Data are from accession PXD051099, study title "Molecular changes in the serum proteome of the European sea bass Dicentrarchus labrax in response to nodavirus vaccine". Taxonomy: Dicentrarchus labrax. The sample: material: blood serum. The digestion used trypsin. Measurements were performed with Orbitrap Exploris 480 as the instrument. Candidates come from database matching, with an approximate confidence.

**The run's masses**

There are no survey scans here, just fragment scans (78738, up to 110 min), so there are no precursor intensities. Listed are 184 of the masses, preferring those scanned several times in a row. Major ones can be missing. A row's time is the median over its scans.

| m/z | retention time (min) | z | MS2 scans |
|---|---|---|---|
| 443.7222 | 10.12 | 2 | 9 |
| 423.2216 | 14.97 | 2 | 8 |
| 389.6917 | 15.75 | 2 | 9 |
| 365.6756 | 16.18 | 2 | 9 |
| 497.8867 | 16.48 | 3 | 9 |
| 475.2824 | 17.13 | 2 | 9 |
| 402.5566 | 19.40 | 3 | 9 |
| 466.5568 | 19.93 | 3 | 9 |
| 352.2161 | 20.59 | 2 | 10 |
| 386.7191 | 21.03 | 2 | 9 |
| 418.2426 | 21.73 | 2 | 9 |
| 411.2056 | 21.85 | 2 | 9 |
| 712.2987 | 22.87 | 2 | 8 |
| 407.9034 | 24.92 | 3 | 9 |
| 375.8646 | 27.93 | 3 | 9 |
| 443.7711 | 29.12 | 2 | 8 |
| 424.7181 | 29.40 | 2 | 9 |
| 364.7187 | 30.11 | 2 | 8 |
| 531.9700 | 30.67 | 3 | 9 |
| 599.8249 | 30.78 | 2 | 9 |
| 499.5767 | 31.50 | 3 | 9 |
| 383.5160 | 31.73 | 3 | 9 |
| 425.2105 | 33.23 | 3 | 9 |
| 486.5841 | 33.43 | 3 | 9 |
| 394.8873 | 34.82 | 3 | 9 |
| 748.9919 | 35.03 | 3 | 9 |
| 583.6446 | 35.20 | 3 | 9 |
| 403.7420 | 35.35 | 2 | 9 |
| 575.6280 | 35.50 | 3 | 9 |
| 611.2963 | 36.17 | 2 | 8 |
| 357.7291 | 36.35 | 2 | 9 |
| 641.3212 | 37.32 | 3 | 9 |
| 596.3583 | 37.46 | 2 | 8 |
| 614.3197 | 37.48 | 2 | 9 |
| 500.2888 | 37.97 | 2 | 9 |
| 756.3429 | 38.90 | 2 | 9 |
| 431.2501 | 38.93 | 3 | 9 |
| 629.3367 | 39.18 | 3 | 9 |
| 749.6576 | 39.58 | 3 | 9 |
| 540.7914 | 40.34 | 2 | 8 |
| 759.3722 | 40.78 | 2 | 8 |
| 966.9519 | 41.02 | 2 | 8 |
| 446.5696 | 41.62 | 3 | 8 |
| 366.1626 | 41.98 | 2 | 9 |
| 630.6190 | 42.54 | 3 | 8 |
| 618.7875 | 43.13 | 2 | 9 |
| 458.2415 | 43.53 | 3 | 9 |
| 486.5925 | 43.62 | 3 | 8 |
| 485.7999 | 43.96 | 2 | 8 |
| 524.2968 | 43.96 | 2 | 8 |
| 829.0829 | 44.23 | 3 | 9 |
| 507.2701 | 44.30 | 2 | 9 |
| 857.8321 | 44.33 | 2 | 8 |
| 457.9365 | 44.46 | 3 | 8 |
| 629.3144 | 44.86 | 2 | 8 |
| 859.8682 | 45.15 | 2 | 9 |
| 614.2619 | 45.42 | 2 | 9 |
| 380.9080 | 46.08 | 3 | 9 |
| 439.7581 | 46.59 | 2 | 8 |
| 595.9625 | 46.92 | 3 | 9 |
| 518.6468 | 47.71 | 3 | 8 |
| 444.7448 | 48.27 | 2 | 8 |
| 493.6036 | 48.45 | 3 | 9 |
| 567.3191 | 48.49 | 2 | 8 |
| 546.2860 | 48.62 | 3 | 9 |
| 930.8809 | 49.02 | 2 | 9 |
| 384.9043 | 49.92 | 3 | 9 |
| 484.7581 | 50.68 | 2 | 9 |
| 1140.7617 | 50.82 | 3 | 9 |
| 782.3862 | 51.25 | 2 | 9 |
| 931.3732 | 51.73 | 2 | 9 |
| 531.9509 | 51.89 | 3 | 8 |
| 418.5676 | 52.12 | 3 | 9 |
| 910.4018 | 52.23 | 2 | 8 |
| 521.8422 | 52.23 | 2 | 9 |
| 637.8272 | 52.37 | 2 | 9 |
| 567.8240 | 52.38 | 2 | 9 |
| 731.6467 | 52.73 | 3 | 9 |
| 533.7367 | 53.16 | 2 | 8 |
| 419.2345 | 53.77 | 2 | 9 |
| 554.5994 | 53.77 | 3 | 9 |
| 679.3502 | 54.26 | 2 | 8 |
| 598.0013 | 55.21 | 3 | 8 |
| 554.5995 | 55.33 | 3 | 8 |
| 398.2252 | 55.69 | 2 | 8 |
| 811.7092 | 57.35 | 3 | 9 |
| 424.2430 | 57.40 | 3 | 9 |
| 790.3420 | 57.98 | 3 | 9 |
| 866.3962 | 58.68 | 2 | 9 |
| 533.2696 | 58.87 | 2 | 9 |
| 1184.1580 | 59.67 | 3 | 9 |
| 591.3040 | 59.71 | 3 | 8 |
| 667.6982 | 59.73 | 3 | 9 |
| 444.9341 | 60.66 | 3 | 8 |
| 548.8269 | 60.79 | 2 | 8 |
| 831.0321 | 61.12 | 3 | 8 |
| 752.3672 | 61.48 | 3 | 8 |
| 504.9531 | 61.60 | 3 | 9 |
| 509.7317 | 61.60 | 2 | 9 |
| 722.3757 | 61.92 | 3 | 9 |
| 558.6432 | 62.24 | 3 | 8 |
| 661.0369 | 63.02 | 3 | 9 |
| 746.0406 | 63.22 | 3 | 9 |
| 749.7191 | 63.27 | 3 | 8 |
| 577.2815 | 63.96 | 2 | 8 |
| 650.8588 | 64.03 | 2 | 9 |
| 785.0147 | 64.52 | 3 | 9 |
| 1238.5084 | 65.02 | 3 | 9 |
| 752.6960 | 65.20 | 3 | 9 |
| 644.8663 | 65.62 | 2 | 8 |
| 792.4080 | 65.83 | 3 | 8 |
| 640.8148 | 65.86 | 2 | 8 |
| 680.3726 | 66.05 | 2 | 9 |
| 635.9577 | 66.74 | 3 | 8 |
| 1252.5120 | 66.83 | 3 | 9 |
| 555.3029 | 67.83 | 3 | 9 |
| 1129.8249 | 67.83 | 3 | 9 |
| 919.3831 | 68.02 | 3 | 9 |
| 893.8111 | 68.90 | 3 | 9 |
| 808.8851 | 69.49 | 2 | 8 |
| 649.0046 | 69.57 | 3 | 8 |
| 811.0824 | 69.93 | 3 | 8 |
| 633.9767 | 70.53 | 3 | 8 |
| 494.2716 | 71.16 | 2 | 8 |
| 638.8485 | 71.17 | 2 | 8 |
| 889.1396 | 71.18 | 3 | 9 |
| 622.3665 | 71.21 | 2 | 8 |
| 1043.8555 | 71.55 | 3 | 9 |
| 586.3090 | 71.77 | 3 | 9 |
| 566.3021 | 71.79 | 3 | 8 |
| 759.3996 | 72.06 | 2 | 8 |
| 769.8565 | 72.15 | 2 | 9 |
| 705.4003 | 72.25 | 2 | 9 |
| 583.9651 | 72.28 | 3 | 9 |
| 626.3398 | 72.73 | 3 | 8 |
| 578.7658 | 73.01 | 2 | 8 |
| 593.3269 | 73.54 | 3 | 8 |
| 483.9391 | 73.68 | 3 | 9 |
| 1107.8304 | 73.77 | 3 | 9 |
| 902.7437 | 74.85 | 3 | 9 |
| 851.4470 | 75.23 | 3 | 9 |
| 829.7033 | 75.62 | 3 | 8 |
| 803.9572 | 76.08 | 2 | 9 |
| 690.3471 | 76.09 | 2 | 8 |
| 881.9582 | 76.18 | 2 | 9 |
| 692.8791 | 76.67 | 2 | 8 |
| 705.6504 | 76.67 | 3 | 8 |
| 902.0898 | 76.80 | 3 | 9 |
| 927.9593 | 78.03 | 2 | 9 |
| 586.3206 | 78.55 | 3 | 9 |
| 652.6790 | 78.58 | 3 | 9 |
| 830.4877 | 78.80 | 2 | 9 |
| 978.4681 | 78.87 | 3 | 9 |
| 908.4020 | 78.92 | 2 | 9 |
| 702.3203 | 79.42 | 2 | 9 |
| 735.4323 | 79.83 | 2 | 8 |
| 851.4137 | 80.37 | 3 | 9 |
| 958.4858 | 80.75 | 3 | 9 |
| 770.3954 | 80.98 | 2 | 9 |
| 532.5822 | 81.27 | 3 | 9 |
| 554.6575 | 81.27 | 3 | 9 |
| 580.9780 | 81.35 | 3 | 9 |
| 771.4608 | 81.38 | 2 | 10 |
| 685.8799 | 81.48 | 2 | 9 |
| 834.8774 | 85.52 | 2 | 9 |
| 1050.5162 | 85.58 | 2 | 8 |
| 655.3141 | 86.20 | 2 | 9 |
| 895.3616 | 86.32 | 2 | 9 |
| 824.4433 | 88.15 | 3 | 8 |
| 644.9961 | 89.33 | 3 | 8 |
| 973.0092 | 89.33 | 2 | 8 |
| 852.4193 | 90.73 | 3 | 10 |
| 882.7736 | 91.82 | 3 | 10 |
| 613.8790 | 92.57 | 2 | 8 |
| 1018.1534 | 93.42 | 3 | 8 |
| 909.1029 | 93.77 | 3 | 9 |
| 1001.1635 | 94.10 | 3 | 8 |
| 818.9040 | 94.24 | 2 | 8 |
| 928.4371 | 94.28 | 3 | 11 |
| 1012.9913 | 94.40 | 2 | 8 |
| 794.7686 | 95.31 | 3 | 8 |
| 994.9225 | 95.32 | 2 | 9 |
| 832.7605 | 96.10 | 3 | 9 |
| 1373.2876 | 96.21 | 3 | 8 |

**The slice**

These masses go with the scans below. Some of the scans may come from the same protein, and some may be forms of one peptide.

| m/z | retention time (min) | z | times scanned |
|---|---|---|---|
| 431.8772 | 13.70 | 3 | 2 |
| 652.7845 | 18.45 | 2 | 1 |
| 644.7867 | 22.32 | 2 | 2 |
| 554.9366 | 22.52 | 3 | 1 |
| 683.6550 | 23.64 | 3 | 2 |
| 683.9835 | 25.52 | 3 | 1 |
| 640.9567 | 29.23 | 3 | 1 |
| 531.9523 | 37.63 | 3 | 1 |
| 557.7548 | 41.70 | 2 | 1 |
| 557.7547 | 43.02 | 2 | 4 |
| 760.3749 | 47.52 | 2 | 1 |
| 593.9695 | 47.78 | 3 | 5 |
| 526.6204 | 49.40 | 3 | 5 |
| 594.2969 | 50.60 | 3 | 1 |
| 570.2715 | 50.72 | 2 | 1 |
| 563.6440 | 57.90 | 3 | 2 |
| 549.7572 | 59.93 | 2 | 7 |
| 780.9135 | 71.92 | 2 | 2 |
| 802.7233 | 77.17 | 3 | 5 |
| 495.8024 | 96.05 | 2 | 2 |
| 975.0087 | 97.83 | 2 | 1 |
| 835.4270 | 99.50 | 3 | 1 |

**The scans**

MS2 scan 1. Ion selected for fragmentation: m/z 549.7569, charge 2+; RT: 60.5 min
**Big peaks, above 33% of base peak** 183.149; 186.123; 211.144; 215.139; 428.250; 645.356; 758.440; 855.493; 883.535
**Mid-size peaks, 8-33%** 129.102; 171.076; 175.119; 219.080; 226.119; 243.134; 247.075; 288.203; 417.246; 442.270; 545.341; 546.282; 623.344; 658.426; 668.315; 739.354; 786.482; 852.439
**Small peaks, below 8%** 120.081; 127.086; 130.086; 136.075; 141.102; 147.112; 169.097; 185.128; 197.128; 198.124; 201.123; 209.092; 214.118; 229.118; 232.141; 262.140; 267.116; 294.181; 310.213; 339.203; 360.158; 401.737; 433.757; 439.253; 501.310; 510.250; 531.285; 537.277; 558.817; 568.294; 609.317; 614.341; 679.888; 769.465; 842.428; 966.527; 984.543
Match: DMLAMAQYR, probable
What each peak is:
* 136.08 = immonium Y
* 175.12 = y1
* 219.08 = a2
* 247.08 = b2
* 360.16 = b3
* 537.28 = y4
* 668.32 = y5
* 739.35 = y6
* 852.44 = y7
Probable second peptide in the scan: NVPQLSLIGR [z=2] - b2 214.12, y2 232.14, y5 545.34, y6 658.43, y7 786.48, y8 883.54

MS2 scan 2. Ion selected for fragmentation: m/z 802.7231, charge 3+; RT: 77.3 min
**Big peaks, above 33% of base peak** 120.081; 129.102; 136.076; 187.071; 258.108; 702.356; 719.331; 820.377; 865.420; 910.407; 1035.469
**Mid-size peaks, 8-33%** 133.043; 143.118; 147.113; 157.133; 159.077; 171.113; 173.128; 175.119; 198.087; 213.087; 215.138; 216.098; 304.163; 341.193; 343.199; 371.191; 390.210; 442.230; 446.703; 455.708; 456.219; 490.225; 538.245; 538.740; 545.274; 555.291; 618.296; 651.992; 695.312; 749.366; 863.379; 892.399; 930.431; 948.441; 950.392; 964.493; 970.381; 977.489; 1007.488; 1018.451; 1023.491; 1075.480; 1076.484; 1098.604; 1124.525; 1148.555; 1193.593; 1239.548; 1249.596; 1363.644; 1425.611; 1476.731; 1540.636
Match: DAAIATMQQLNTLSQTTQGEER, confident
What each peak is:
* 159.08 = a2
* 175.12 = y1
* 187.07 = b2
* 198.09 = int(NT-H2O)
* 215.14 = int(TL)
* 216.10 = int(NT)
* 258.11 = b3
* 304.16 = y2
* 343.20 = a4
* 371.19 = b4
* 442.23 = b5
* 490.23 = y4
* 719.33 = y6
* 820.38 = y7
* 930.43 = b9
* 948.44 = y8
* 1018.45 = y9-NH3
* 1035.47 = y9
* 1148.56 = y10
* 1249.60 = y11
* 1363.64 = y12
* 1476.73 = y13

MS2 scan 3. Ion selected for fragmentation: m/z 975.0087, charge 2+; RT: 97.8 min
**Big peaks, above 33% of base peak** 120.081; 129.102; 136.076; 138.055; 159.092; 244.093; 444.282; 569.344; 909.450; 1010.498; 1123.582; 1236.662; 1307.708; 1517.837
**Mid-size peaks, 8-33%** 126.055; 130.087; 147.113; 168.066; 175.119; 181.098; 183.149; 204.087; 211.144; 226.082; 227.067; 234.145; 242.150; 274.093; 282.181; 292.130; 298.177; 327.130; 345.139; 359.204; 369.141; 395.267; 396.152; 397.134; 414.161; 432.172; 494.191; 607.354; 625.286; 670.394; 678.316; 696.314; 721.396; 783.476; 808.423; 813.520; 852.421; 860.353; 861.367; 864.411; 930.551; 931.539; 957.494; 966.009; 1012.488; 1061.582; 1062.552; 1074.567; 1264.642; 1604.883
Match: QDTSPLALITGMNYPLSK, confident
What each peak is:
* 129.10 = y1-H2O
* 130.09 = y1-NH3
* 136.08 = immonium Y
* 147.11 = y1
* 183.15 = int(PL-CO)
* 211.14 = int(PL)
* 226.08 = b2-H2O
* 227.07 = b2-NH3
* 234.15 = y2
* 244.09 = b2
* 282.18 = int(PLA)
* 298.18 = int(SPL)
* 327.13 = b3-H2O
* 345.14 = b3
* 395.27 = int(PLAL)
* 414.16 = b4-H2O
* 432.17 = b4
* 444.28 = y4
* 625.29 = b6-NH3
* 696.31 = b7-NH3
* 721.40 = y6
* 808.42 = b8-H2O
* 852.42 = y7
* 909.45 = y8
* 966.01 = p-H2O(2+)
* 1010.50 = y9
* 1123.58 = y10
* 1236.66 = y11
* 1307.71 = y12
* 1517.84 = y14
* 1604.88 = y15

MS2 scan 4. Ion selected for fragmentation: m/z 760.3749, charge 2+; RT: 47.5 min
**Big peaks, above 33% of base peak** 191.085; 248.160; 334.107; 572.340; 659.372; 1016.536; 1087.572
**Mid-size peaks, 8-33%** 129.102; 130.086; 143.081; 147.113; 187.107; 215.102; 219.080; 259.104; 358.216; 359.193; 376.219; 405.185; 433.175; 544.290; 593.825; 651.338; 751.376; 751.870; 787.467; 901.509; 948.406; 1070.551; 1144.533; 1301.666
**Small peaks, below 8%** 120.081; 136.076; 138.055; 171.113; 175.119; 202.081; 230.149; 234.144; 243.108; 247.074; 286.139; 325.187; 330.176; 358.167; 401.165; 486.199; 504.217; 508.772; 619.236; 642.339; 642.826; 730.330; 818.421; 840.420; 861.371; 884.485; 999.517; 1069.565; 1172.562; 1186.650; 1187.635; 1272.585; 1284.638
Match: SMDVADNKSPVQTK, confident
What each peak is:
* 129.10 = y1-H2O
* 130.09 = y1-NH3
* 147.11 = y1
* 171.11 = int(VA)
* 187.11 = int(DV-CO)
* 191.09 = a2
* 215.10 = int(DV)
* 219.08 = b2
* 230.15 = y2-H2O
* 247.07 = int(MD)
* 248.16 = y2
* 286.14 = int(DVA)
* 325.19 = int(PVQ)
* 330.18 = int(NKS)
* 334.11 = b3
* 359.19 = y3-NH3
* 376.22 = y3
* 401.17 = int(DVAD)
* 433.18 = b4
* 486.20 = b5-H2O
* 504.22 = b5
* 508.77 = y9(2+)
* 544.29 = y10(2+)
* 572.34 = y5
* 593.83 = y11(2+)
* 619.24 = b6
* 642.34 = y6-NH3
* 642.83 = y12-NH3(2+)
* 651.34 = y12(2+)
* 659.37 = y6
* 751.38 = p-H2O(2+)
* 787.47 = y7
* 861.37 = b8
* 884.49 = y8-NH3
* 901.51 = y8
* 948.41 = b9
* 999.52 = y9-NH3
* 1016.54 = y9
* 1069.57 = y10-H2O
* 1070.55 = y10-NH3
* 1087.57 = y10
* 1144.53 = b11
* 1186.65 = y11
* 1272.59 = b12
* 1284.64 = y12-NH3
* 1301.67 = y12

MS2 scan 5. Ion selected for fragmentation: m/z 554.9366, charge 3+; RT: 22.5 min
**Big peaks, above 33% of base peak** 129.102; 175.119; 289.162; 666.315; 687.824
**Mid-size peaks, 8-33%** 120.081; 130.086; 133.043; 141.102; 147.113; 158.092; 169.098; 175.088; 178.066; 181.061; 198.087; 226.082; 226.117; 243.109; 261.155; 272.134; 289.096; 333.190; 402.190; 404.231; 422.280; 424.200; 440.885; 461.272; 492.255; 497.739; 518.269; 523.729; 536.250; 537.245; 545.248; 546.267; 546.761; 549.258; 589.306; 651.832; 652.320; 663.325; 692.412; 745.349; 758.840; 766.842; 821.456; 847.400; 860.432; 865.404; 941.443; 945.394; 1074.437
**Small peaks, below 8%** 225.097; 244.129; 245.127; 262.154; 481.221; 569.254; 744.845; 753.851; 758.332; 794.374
Match: INDRVFDRNEDNR, possible
What each peak is:
* 120.08 = immonium F
* 158.09 = y1-NH3
* 175.12 = y1
* 272.13 = y2-NH3
* 289.16 = y2
* 402.19 = y6(2+)
* 440.89 = y10(3+)
* 549.26 = p-NH3(3+)
* 687.82 = b11(2+)
* 744.85 = b12(2+)
* 745.35 = b12(2+) M+1
* 766.84 = y12-NH3(2+)
* 860.43 = b7
Probable second peptide in the scan: ITAHYEDDEANAASR [z=3] - y3 333.19, y5 518.27, y6 589.31, b8 945.39, b9 1074.44

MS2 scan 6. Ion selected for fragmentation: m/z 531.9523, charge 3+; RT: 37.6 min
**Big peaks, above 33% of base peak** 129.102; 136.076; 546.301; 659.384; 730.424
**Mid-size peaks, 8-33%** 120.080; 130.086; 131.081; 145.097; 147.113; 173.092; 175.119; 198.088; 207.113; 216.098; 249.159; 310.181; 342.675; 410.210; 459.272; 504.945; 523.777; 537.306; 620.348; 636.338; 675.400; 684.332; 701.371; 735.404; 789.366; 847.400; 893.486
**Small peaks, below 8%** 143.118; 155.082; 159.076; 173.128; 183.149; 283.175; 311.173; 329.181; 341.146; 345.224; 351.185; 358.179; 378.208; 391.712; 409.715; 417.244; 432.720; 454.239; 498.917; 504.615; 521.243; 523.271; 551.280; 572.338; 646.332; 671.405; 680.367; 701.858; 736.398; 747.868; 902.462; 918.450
Match: QSKPIM[+15.9949]YALSNAVR, confident
What each peak is:
* 136.08 = immonium Y
* 175.12 = y1
* 198.09 = b2-H2O
* 216.10 = b2
* 342.68 = b6-NH3(2+)
* 345.22 = y3
* 351.19 = b6(2+)
* 358.18 = int(PIM[+15.9949])
* 432.72 = b7(2+)
* 459.27 = y4
* 521.24 = int(PIM[+15.9949]Y)
* 537.31 = b5-NH3
* 546.30 = y5
* 659.38 = y6
* 684.33 = b6-NH3
* 701.37 = b6
* 701.86 = b13-NH3(2+)
* 730.42 = y7
* 847.40 = b7-NH3
* 893.49 = y8
* 918.45 = b8-NH3

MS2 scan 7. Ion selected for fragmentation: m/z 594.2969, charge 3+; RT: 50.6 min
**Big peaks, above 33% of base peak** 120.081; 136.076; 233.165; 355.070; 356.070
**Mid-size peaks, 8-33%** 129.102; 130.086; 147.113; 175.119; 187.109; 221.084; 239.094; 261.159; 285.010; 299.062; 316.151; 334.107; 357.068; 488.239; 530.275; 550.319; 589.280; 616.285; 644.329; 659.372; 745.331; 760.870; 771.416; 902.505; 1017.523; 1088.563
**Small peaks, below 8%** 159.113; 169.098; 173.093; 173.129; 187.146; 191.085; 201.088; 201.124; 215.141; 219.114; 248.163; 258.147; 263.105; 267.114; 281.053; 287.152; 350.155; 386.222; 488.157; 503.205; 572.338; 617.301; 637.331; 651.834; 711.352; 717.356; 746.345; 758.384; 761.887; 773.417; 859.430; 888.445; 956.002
Against scan 4, the neutral mass is about 261.13 Da heavier. Shared peaks include scan 4's y1, y2, y5 and y6.
Match: FLSMDVADN[+0.9840]KSPVQTK, confident
What each peak is:
* 120.08 = immonium F
* 129.10 = y1-H2O
* 130.09 = y1-NH3
* 147.11 = y1
* 233.17 = a2
* 248.16 = y2
* 261.16 = b2
* 334.11 = int(SMD)
* 572.34 = y5
* 651.83 = y12(2+)
* 659.37 = y6
* 717.36 = y13(2+)
* 746.35 = b7-H2O
* 760.87 = y14(2+)
* 902.51 = y8
* 1017.52 = y9
* 1088.56 = y10

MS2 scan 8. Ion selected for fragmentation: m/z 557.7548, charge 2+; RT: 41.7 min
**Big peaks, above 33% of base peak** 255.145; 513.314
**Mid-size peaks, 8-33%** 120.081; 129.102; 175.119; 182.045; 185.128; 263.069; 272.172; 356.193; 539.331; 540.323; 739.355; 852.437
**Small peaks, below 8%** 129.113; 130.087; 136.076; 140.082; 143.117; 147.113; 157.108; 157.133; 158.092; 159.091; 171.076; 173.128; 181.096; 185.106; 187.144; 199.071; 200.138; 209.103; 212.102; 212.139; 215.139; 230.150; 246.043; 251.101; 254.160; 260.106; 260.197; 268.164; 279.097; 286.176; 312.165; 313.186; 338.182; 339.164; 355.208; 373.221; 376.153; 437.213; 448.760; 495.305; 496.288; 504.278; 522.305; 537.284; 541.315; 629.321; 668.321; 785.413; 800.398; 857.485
Relative to scan 1, this peptide measures about 16.00 Da heavier. Shared peaks include scan 1's y1, y5, y6 and y7. Shifted by that mass: scan 1's b2 to 263.07, b3 to 376.15.
Match: DM[+15.9949]LAMAQYR, probable
What each peak is:
* 129.11 = immonium R
* 136.08 = immonium Y
* 157.11 = y1-H2O
* 158.09 = y1-NH3
* 175.12 = y1
* 199.07 = b2-CH4SO
* 263.07 = b2
* 338.18 = y2
* 376.15 = b3
* 668.32 = y5
* 739.36 = y6
* 852.44 = y7

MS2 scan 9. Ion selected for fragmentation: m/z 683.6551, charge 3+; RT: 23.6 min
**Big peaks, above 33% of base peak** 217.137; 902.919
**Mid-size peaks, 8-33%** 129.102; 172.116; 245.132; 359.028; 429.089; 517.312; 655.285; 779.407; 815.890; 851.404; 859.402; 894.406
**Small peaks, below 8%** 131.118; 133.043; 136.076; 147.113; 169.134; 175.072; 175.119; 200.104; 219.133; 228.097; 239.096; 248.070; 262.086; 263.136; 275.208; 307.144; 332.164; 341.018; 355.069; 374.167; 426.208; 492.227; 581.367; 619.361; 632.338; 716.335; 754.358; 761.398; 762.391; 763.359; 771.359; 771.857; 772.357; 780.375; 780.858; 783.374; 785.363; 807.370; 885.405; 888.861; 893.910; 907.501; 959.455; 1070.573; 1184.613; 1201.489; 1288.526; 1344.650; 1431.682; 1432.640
Match: MISSAQSC[+57.0215]NYKFDNQKK, confident
What each peak is:
* 129.10 = y1-H2O
* 133.04 = immonium C(cam)
* 136.08 = immonium Y
* 147.11 = y1
* 175.07 = int(SS)
* 200.10 = int(AQ)
* 217.14 = a2
* 245.13 = b2
* 248.07 = int(SC[+57.0215])
* 275.21 = y2
* 332.16 = b3
* 374.17 = int(SSAQ)
* 517.31 = y4
* 632.34 = y5
* 716.34 = y11(2+)
* 761.40 = y6-H2O
* 762.39 = y6-NH3
* 771.36 = y12-H2O(2+)
* 771.86 = y12-NH3(2+)
* 772.36 = y12-NH3(2+) M+1
* 779.41 = y6
* 780.38 = y12(2+)
* 807.37 = y13-NH3(2+)
* 815.89 = y13(2+)
* 859.40 = y14(2+)
* 893.91 = y15-H2O(2+)
* 894.41 = y15-NH3(2+)
* 902.92 = y15(2+)
* 907.50 = y7
* 959.46 = y16(2+)
* 1070.57 = y8
* 1184.61 = y9
* 1344.65 = y10
* 1431.68 = y11

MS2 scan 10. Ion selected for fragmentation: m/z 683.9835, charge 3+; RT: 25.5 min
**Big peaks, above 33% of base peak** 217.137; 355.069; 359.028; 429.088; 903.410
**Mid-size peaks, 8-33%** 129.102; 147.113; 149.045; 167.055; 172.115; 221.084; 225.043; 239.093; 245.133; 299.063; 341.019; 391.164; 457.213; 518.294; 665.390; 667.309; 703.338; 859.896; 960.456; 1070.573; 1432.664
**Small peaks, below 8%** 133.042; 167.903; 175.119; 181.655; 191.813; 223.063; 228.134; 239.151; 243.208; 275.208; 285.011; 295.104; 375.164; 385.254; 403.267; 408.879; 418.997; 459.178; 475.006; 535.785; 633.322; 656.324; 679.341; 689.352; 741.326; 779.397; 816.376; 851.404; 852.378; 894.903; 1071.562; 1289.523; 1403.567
Against scan 9, the neutral mass is about 0.99 Da heavier. Shared peaks include that scan's b2, y1 and y2. Shifted by that mass, divided by the ion's charge: scan 9's y4 to 518.29, y5 to 633.32, y8 to 1071.56, y11 to 1432.66, y13(2+) to 816.38.
Match: MISSAQSC[+57.0215]NYKFDN[+0.9840]QKK, probable; MISSAQSC[+57.0215]N[+0.9840]YKFDNQKK, unlikely
The doubt is over which residue is modified.
What each peak is, taking the likeliest candidate:
* 129.10 = y1-H2O
* 133.04 = immonium C(cam)
* 147.11 = y1
* 217.14 = a2
* 245.13 = b2
* 275.21 = y2
* 385.25 = y3-H2O
* 403.27 = y3
* 518.29 = y4
* 633.32 = y5
* 816.38 = y13(2+)
* 859.90 = y14(2+)
* 894.90 = y15-NH3(2+)
* 903.41 = y15(2+)
* 1071.56 = y8
* 1432.66 = y11

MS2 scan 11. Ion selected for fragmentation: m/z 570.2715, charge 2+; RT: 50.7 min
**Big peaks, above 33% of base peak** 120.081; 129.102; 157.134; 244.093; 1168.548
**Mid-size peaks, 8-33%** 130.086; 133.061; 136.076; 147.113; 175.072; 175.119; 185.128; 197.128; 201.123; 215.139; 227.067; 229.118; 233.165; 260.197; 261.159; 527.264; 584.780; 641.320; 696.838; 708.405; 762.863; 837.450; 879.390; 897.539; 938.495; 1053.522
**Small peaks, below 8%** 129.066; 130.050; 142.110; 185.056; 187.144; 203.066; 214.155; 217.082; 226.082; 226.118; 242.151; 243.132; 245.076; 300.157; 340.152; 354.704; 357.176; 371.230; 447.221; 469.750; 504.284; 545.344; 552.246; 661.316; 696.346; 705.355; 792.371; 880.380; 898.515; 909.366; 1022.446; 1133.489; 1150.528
Relative to scan 7, the neutral mass is about 641.34 Da lighter. Shared peaks include scan 7's b2 and y1. Shifted by that mass: scan 7's y10 to 447.22 (y4 here).
Match: FLSMDVADNK, confident
What each peak is:
* 120.08 = immonium F
* 129.10 = y1-H2O
* 130.09 = y1-NH3
* 147.11 = y1
* 233.17 = a2
* 261.16 = b2
* 447.22 = y4
* 661.32 = y6
* 879.39 = b8
Probable second peptide in the scan: ALDQLDDTEYRELK [z=3] - b2 185.13, y2 260.20, b3 300.16, y4 545.34, y5 708.41, y6 837.45, y7 938.50, y8 1053.52, y9 1168.55

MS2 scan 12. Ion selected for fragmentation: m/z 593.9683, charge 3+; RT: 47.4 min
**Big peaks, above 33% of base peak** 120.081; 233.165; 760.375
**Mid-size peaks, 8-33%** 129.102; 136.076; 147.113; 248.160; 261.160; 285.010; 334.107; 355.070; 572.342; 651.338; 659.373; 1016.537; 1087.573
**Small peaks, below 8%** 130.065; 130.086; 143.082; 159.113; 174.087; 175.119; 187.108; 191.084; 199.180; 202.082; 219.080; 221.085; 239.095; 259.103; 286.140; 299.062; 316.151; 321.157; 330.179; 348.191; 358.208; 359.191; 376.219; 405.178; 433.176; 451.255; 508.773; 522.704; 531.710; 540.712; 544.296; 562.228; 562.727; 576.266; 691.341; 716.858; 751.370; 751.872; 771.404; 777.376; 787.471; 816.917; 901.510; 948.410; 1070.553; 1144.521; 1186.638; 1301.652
Against scan 7, this peptide measures about 0.99 Da lighter. Shared peaks include scan 7's b2, y1, y2, y5 and y6. Moved by the same mass, divided by the ion's charge: scan 7's y8 to 901.51, y9 to 1016.54, y10 to 1087.57, y12(2+) to 651.34, y13(2+) to 716.86.
Match: FLSMDVADNKSPVQTK, confident
What each peak is:
* 120.08 = immonium F
* 129.10 = y1-H2O
* 130.09 = y1-NH3
* 147.11 = y1
* 191.08 = int(SM-CO)
* 219.08 = int(SM)
* 233.17 = a2
* 248.16 = y2
* 261.16 = b2
* 286.14 = int(DVA)
* 330.18 = b3-H2O
* 334.11 = int(SMD)
* 348.19 = b3
* 358.21 = y3-H2O
* 359.19 = y3-NH3
* 376.22 = y3
* 433.18 = int(SMDV)
* 451.26 = y8(2+)
* 508.77 = y9(2+)
* 544.30 = y10(2+)
* 572.34 = y5
* 651.34 = y12(2+)
* 659.37 = y6
* 716.86 = y13(2+)
* 751.37 = y14-H2O(2+)
* 751.87 = y14-H2O(2+) M+1
* 760.38 = y14(2+)
* 787.47 = y7
* 816.92 = y15(2+)
* 901.51 = y8
* 1016.54 = y9
* 1070.55 = y10-NH3
* 1087.57 = y10
* 1186.64 = y11

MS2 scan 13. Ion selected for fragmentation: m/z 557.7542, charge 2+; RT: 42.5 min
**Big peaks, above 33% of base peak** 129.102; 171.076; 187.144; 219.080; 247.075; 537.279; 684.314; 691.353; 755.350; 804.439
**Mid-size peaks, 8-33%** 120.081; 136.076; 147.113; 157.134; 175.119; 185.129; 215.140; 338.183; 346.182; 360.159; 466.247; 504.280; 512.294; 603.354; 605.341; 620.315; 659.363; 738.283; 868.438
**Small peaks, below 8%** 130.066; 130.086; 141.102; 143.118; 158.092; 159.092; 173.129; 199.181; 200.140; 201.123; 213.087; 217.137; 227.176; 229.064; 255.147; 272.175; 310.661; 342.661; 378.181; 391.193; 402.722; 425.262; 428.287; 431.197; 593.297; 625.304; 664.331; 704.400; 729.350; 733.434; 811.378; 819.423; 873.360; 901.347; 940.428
Against scan 1, the neutral mass is about 15.99 Da heavier. Shared peaks include that scan's b2, b3, y1 and y4. Shifted by that mass: scan 1's y5 to 684.31, y6 to 755.35, y7 to 868.44.
Match: DMLAM[+15.9949]AQYR, confident
What each peak is:
* 136.08 = immonium Y
* 157.13 = int(LA-CO)
* 158.09 = y1-NH3
* 175.12 = y1
* 185.13 = int(LA)
* 219.08 = a2
* 229.06 = b2-H2O
* 247.08 = b2
* 310.66 = y5-CH4SO(2+)
* 338.18 = y2
* 342.66 = y5(2+)
* 346.18 = y6-CH4SO(2+)
* 360.16 = b3
* 378.18 = y6(2+)
* 431.20 = b4
* 466.25 = y3
* 537.28 = y4
* 620.32 = y5-CH4SO
* 684.31 = y5
* 691.35 = y6-CH4SO
* 755.35 = y6
* 804.44 = y7-CH4SO
* 868.44 = y7

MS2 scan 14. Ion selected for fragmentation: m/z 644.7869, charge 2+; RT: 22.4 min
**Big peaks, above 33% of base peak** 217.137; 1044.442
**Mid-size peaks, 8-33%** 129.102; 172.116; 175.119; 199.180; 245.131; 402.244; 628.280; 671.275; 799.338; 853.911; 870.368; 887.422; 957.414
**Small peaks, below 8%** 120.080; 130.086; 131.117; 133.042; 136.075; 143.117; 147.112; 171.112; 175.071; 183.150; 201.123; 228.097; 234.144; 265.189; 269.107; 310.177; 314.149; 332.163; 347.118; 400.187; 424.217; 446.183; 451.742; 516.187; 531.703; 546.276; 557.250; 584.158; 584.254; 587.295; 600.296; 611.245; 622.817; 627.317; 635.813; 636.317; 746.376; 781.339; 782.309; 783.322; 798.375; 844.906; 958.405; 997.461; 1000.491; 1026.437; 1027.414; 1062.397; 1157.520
Against scan 9, this peptide measures about 760.38 Da lighter. Shared peaks include scan 9's b2, b3 and y1. Moved by the same mass: scan 9's y10 to 584.25 (y4 here).
Match: MISSAQSC[+57.0215]NYK, confident
What each peak is:
* 129.10 = y1-H2O
* 130.09 = y1-NH3
* 133.04 = immonium C(cam)
* 136.08 = immonium Y
* 147.11 = y1
* 175.07 = int(SS)
* 201.12 = int(IS)
* 217.14 = a2
* 245.13 = b2
* 310.18 = y2
* 314.15 = b3-H2O
* 332.16 = b3
* 424.22 = y3
* 584.25 = y4
* 671.28 = y5
* 781.34 = y6-H2O
* 782.31 = y6-NH3
* 799.34 = y6
* 870.37 = y7
* 957.41 = y8
* 1026.44 = y9-H2O
* 1027.41 = y9-NH3
* 1044.44 = y9
* 1157.52 = y10

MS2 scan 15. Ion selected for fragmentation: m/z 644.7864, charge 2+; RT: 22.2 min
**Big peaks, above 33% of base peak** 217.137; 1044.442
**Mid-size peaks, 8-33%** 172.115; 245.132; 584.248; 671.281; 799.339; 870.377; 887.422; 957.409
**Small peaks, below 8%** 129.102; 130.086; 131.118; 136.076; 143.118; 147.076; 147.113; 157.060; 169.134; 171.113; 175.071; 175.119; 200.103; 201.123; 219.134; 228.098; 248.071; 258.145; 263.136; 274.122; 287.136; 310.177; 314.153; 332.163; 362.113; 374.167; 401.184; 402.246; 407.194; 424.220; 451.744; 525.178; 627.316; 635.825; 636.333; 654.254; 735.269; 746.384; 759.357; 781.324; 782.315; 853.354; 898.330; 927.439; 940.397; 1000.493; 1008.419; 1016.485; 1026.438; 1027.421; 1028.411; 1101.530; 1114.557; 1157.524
Same precursor as scan 14 and at about the same time. The peaks in common include that scan's y3, y4, y5, y6, y7, y8, y9 and y10.
Match: MISSAQSC[+57.0215]NYK, confident
What each peak is:
* 129.10 = y1-H2O
* 130.09 = y1-NH3
* 136.08 = immonium Y
* 147.08 = int(SS-CO)
* 147.11 = y1
* 157.06 = int(SS-H2O)
* 175.07 = int(SS)
* 200.10 = int(AQ)
* 201.12 = int(IS)
* 217.14 = a2
* 245.13 = b2
* 248.07 = int(SC[+57.0215])
* 287.14 = int(SAQ)
* 310.18 = y2
* 314.15 = b3-H2O
* 332.16 = b3
* 362.11 = int(SC[+57.0215]N)
* 374.17 = int(SSAQ)
* 401.18 = b4-H2O
* 407.19 = y3-NH3
* 424.22 = y3
* 525.18 = int(SC[+57.0215]NY)
* 584.25 = y4
* 654.25 = y5-NH3
* 671.28 = y5
* 781.32 = y6-H2O
* 782.32 = y6-NH3
* 799.34 = y6
* 853.35 = y7-NH3
* 870.38 = y7
* 957.41 = y8
* 1026.44 = y9-H2O
* 1027.42 = y9-NH3
* 1044.44 = y9
* 1157.52 = y10

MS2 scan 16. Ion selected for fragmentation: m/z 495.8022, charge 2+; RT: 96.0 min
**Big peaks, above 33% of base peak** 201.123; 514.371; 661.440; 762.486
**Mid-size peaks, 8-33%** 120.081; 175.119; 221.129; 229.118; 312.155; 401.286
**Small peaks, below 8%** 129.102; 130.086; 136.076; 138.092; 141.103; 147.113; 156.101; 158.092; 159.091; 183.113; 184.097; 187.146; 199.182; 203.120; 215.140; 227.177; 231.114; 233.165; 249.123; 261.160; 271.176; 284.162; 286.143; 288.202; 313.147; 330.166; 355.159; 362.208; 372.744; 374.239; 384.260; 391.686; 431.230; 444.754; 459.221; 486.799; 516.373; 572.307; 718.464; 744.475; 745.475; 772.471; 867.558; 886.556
Match: DLTFLILR, confident
What each peak is:
* 120.08 = immonium F
* 158.09 = y1-NH3
* 175.12 = y1
* 187.15 = int(LT-CO)
* 199.18 = int(LI-CO)
* 201.12 = a2
* 215.14 = int(LT)
* 221.13 = int(TF-CO)
* 227.18 = int(LI)
* 229.12 = b2
* 231.11 = int(TF-H2O)
* 233.17 = int(FL-CO)
* 249.12 = int(TF)
* 261.16 = int(FL)
* 271.18 = y2-NH3
* 288.20 = y2
* 312.16 = b3-H2O
* 330.17 = b3
* 362.21 = int(LTF)
* 372.74 = y6-H2O(2+)
* 384.26 = y3-NH3
* 401.29 = y3
* 459.22 = b4-H2O
* 486.80 = p-H2O(2+)
* 514.37 = y4
* 572.31 = b5-H2O
* 661.44 = y5
* 744.48 = y6-H2O
* 762.49 = y6

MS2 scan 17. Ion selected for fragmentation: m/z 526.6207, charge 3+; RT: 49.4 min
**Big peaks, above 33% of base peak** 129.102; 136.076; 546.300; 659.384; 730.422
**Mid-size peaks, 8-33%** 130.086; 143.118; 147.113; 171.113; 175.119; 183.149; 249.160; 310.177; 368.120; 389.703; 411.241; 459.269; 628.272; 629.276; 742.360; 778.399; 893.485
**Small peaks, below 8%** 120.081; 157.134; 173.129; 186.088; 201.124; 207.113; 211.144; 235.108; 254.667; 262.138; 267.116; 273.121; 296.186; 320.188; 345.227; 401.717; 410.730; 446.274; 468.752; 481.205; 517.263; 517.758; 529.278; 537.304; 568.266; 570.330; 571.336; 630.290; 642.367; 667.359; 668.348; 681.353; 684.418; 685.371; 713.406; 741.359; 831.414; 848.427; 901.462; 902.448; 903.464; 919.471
Relative to scan 6, this peptide measures about 15.99 Da lighter. Recurring here: that scan's y1, y3, y4, y5, y6, y7 and y8. Moved by the same mass: that scan's b6 to 685.37.
Match: QSKPIMYALSNAVR, confident
What each peak is:
* 136.08 = immonium Y
* 143.12 = int(AV-CO)
* 171.11 = int(AV)
* 173.13 = int(LS-CO)
* 175.12 = y1
* 183.15 = int(PI-CO)
* 186.09 = int(NA)
* 201.12 = int(LS)
* 207.11 = int(YA-CO)
* 211.14 = int(PI)
* 235.11 = int(YA)
* 273.12 = int(SNA)
* 345.23 = y3
* 459.27 = y4
* 529.28 = y5-NH3
* 537.30 = b5-NH3
* 546.30 = y5
* 659.38 = y6
* 667.36 = b6-H2O
* 668.35 = b6-NH3
* 685.37 = b6
* 730.42 = y7
* 831.41 = b7-NH3
* 848.43 = b7
* 893.49 = y8
* 901.46 = b8-H2O
* 902.45 = b8-NH3
* 919.47 = b8
Probable second peptide in the scan: DDHLFLYK [z=2] - y1 147.11, y2 310.18, b3 368.12, b4 481.21, y4 570.33, b5 628.27, b6 741.36

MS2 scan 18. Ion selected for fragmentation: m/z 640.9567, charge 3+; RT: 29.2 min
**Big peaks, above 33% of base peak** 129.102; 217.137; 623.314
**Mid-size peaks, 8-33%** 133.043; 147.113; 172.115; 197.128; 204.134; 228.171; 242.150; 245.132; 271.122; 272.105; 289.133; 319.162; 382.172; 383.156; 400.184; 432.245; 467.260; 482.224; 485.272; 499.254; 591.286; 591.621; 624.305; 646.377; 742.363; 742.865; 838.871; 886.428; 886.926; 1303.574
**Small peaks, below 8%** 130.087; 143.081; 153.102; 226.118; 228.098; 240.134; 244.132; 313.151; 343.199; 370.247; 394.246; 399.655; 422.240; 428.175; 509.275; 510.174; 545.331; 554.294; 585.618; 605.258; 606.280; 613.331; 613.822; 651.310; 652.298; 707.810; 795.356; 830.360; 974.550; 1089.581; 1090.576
Against scan 9, the neutral mass is about 128.10 Da lighter. Recurring here: that scan's b2 and y1. Shifted by that mass, divided by the ion's charge: that scan's y6 to 651.31 (y5 here), y11 to 1303.57 (y10 here), y14(2+) to 795.36 (y13(2+) here), y15(2+) to 838.87 (y14(2+) here).
Match: MISSAQSC[+57.0215]NYKFDNQK, probable
What each peak is:
* 129.10 = y1-H2O
* 130.09 = y1-NH3
* 133.04 = immonium C(cam)
* 147.11 = y1
* 217.14 = a2
* 245.13 = b2
* 651.31 = y5
* 707.81 = y11-NH3(2+)
* 795.36 = y13(2+)
* 830.36 = y14-NH3(2+)
* 838.87 = y14(2+)
* 1303.57 = y10

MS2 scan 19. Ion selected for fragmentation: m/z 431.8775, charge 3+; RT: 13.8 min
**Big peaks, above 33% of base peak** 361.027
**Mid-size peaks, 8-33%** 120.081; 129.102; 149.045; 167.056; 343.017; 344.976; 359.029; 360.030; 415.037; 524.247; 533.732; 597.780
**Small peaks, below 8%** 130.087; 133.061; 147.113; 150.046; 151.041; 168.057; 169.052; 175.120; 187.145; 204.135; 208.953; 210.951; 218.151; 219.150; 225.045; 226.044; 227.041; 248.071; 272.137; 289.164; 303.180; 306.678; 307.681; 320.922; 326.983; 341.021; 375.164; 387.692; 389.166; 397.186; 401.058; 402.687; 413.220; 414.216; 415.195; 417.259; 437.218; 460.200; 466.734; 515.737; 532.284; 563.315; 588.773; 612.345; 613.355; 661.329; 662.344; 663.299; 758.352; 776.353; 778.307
Match: VFDRN[+0.9840]EDNRK, confident
What each peak is:
* 120.08 = immonium F
* 129.10 = y1-H2O
* 130.09 = y1-NH3
* 147.11 = y1
* 219.15 = a2
* 417.26 = y3
* 466.73 = y7(2+)
* 515.74 = y8-NH3(2+)
* 524.25 = y8(2+)
* 532.28 = y4
* 588.77 = y9-H2O(2+)
* 597.78 = y9(2+)
* 661.33 = y5
* 758.35 = y6-H2O
* 776.35 = y6

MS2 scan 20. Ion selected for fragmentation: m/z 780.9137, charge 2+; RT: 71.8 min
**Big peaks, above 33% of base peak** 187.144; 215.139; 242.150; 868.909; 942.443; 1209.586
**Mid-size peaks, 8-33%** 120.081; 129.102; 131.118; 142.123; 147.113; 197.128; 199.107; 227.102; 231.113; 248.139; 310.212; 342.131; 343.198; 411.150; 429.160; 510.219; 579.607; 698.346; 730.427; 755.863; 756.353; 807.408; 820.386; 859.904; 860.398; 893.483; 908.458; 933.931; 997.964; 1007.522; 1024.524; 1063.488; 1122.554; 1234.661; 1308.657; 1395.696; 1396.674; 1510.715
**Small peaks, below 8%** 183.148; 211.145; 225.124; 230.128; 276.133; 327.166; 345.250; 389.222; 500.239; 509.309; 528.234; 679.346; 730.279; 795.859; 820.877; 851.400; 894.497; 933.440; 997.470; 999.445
Match: [-17.0265]-QSKPIMYALSNAVR, probable
What each peak is:
* 327.17 = b3
* 730.43 = y7
* 893.48 = y8
* 1024.52 = y9
* 1234.66 = y11
Probable second peptide in the scan: ITIQFPEDSVSDVTQNRFDK [z=3] - y1 147.11, b2 215.14, y6 807.41, y7 908.46, y8 1007.52, y9 1122.55, y10 1209.59, y11 1308.66, y13 1510.72

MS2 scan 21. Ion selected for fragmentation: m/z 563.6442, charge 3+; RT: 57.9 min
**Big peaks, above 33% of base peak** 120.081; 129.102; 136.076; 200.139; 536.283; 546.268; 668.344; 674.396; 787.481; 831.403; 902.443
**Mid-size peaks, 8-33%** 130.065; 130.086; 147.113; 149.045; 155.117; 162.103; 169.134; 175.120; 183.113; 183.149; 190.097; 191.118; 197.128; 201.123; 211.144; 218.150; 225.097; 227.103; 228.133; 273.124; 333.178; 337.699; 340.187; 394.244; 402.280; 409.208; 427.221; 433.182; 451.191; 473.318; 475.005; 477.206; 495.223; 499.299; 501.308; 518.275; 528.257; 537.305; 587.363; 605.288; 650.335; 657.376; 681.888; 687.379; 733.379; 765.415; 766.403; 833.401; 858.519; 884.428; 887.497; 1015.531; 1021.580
Match: [-17.0265]-QSKPIMYALSNAVRK, confident
What each peak is:
* 129.10 = y1-H2O
* 130.09 = y1-NH3
* 136.08 = immonium Y
* 147.11 = y1
* 183.11 = int(LS-H2O)
* 183.15 = int(PI-CO)
* 201.12 = int(LS)
* 211.14 = int(PI)
* 337.70 = y6(2+)
* 394.24 = y7(2+)
* 402.28 = y3
* 473.32 = y4
* 537.31 = b5
* 587.36 = y5
* 650.34 = b6-H2O
* 657.38 = y6-NH3
* 668.34 = b6
* 674.40 = y6
* 681.89 = y12(2+)
* 787.48 = y7
* 831.40 = b7
* 858.52 = y8
* 884.43 = b8-H2O
* 902.44 = b8
* 1015.53 = b9
* 1021.58 = y9

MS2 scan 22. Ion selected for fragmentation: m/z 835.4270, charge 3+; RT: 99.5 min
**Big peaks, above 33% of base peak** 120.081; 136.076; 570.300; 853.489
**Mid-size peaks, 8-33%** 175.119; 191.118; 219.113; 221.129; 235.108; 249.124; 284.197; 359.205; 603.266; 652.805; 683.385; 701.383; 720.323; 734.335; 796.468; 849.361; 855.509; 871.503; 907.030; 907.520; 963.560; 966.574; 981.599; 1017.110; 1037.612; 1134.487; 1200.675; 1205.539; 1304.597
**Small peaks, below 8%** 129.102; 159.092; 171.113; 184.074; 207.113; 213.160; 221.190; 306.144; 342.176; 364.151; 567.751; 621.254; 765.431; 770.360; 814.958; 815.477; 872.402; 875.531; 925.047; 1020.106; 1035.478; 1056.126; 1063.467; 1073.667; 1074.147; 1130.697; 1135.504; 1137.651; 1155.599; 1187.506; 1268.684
Match: TFDEGAVEVDAAVYALGLLPNPSR, confident
What each peak is:
* 120.08 = immonium F
* 136.08 = immonium Y
* 171.11 = int(AV)
* 175.12 = y1
* 207.11 = int(YA-CO)
* 221.13 = a2
* 235.11 = int(YA)
* 249.12 = b2
* 284.20 = int(LGL)
* 342.18 = y3-NH3
* 359.21 = y3
* 364.15 = b3
* 570.30 = y5
* 621.25 = b6
* 683.39 = y6
* 720.32 = b7
* 796.47 = y7
* 849.36 = b8
* 853.49 = y8
* 966.57 = y9
* 1037.61 = y10
* 1063.47 = b10
* 1134.49 = b11
* 1200.68 = y11
* 1205.54 = b12
* 1304.60 = b13

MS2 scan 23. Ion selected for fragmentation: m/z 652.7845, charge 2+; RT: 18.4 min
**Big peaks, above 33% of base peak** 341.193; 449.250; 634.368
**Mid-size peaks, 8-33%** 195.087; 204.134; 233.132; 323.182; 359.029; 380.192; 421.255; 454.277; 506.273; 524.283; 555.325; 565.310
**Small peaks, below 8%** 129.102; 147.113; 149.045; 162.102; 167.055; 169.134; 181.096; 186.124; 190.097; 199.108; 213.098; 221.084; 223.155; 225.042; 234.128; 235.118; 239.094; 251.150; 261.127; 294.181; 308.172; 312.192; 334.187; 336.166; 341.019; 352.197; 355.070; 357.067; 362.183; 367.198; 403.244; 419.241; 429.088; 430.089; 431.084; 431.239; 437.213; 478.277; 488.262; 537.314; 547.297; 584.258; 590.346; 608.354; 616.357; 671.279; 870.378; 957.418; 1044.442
Against scan 14, this peptide measures about 16.00 Da heavier. Recurring here: that scan's y1, y5, y7, y8 and y9. Moved by the same mass: scan 14's b2 to 261.13.
Match: M[+15.9949]ISSAQSC[+57.0215]NYK, probable
What each peak is:
* 129.10 = y1-H2O
* 147.11 = y1
* 233.13 = a2
* 261.13 = b2
* 671.28 = y5
* 870.38 = y7
* 957.42 = y8
* 1044.44 = y9

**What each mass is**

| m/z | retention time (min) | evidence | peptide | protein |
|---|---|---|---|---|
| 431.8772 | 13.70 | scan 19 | VFDRN[+0.9840]EDNRK | pum2 |
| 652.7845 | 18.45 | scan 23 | M[+15.9949]ISSAQSC[+57.0215]NYK | pum2 |
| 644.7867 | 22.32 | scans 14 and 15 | MISSAQSC[+57.0215]NYK | pum2 |
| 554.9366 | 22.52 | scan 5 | INDRVFDRNEDNR (uncertain) | pum2, if the peptide is right |
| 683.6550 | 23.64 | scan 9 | MISSAQSC[+57.0215]NYKFDNQKK | pum2 |
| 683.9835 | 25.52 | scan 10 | MISSAQSC[+57.0215]NYKFDN[+0.9840]QKK (site uncertain) | pum2 |
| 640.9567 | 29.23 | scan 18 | MISSAQSC[+57.0215]NYKFDNQK | pum2 |
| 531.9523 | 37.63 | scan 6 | QSKPIM[+15.9949]YALSNAVR | pum2 |
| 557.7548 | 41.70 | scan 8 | DM[+15.9949]LAMAQYR | pum2 |
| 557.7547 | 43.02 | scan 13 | DMLAM[+15.9949]AQYR | pum2 |
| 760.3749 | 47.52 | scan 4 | SMDVADNKSPVQTK | pum2 |
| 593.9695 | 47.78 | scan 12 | FLSMDVADNKSPVQTK | pum2 |
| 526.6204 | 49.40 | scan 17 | QSKPIMYALSNAVR | pum2 |
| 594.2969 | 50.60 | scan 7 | FLSMDVADN[+0.9840]KSPVQTK | pum2 |
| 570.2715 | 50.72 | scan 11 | FLSMDVADNK | pum2 |
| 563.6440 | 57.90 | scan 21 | [-17.0265]-QSKPIMYALSNAVRK | pum2 |
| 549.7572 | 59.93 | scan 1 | DMLAMAQYR | pum2 |
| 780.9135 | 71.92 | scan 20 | [-17.0265]-QSKPIMYALSNAVR | pum2 |
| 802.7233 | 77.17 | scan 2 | DAAIATMQQLNTLSQTTQGEER | pum2 |
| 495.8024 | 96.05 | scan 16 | DLTFLILR | pum2 |
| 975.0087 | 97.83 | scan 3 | QDTSPLALITGMNYPLSK | pum2 |
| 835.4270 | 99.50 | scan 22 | TFDEGAVEVDAAVYALGLLPNPSR | pum2 |

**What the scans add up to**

- Scans 1, 2, 3, 4, 6, 7, 8, 9, 10, 11, 12, 13, 14, 15, 16, 17, 18, 19, 20, 21, 22 and 23: 14 peptides of Vitellogenin domain-containing protein (pum2, A0A8C4GTF6). These scans cover residues 197-231, 275-322, 378-401, 406-429 and 454-461 of its 3268 residues. Scan 5 may belong here too.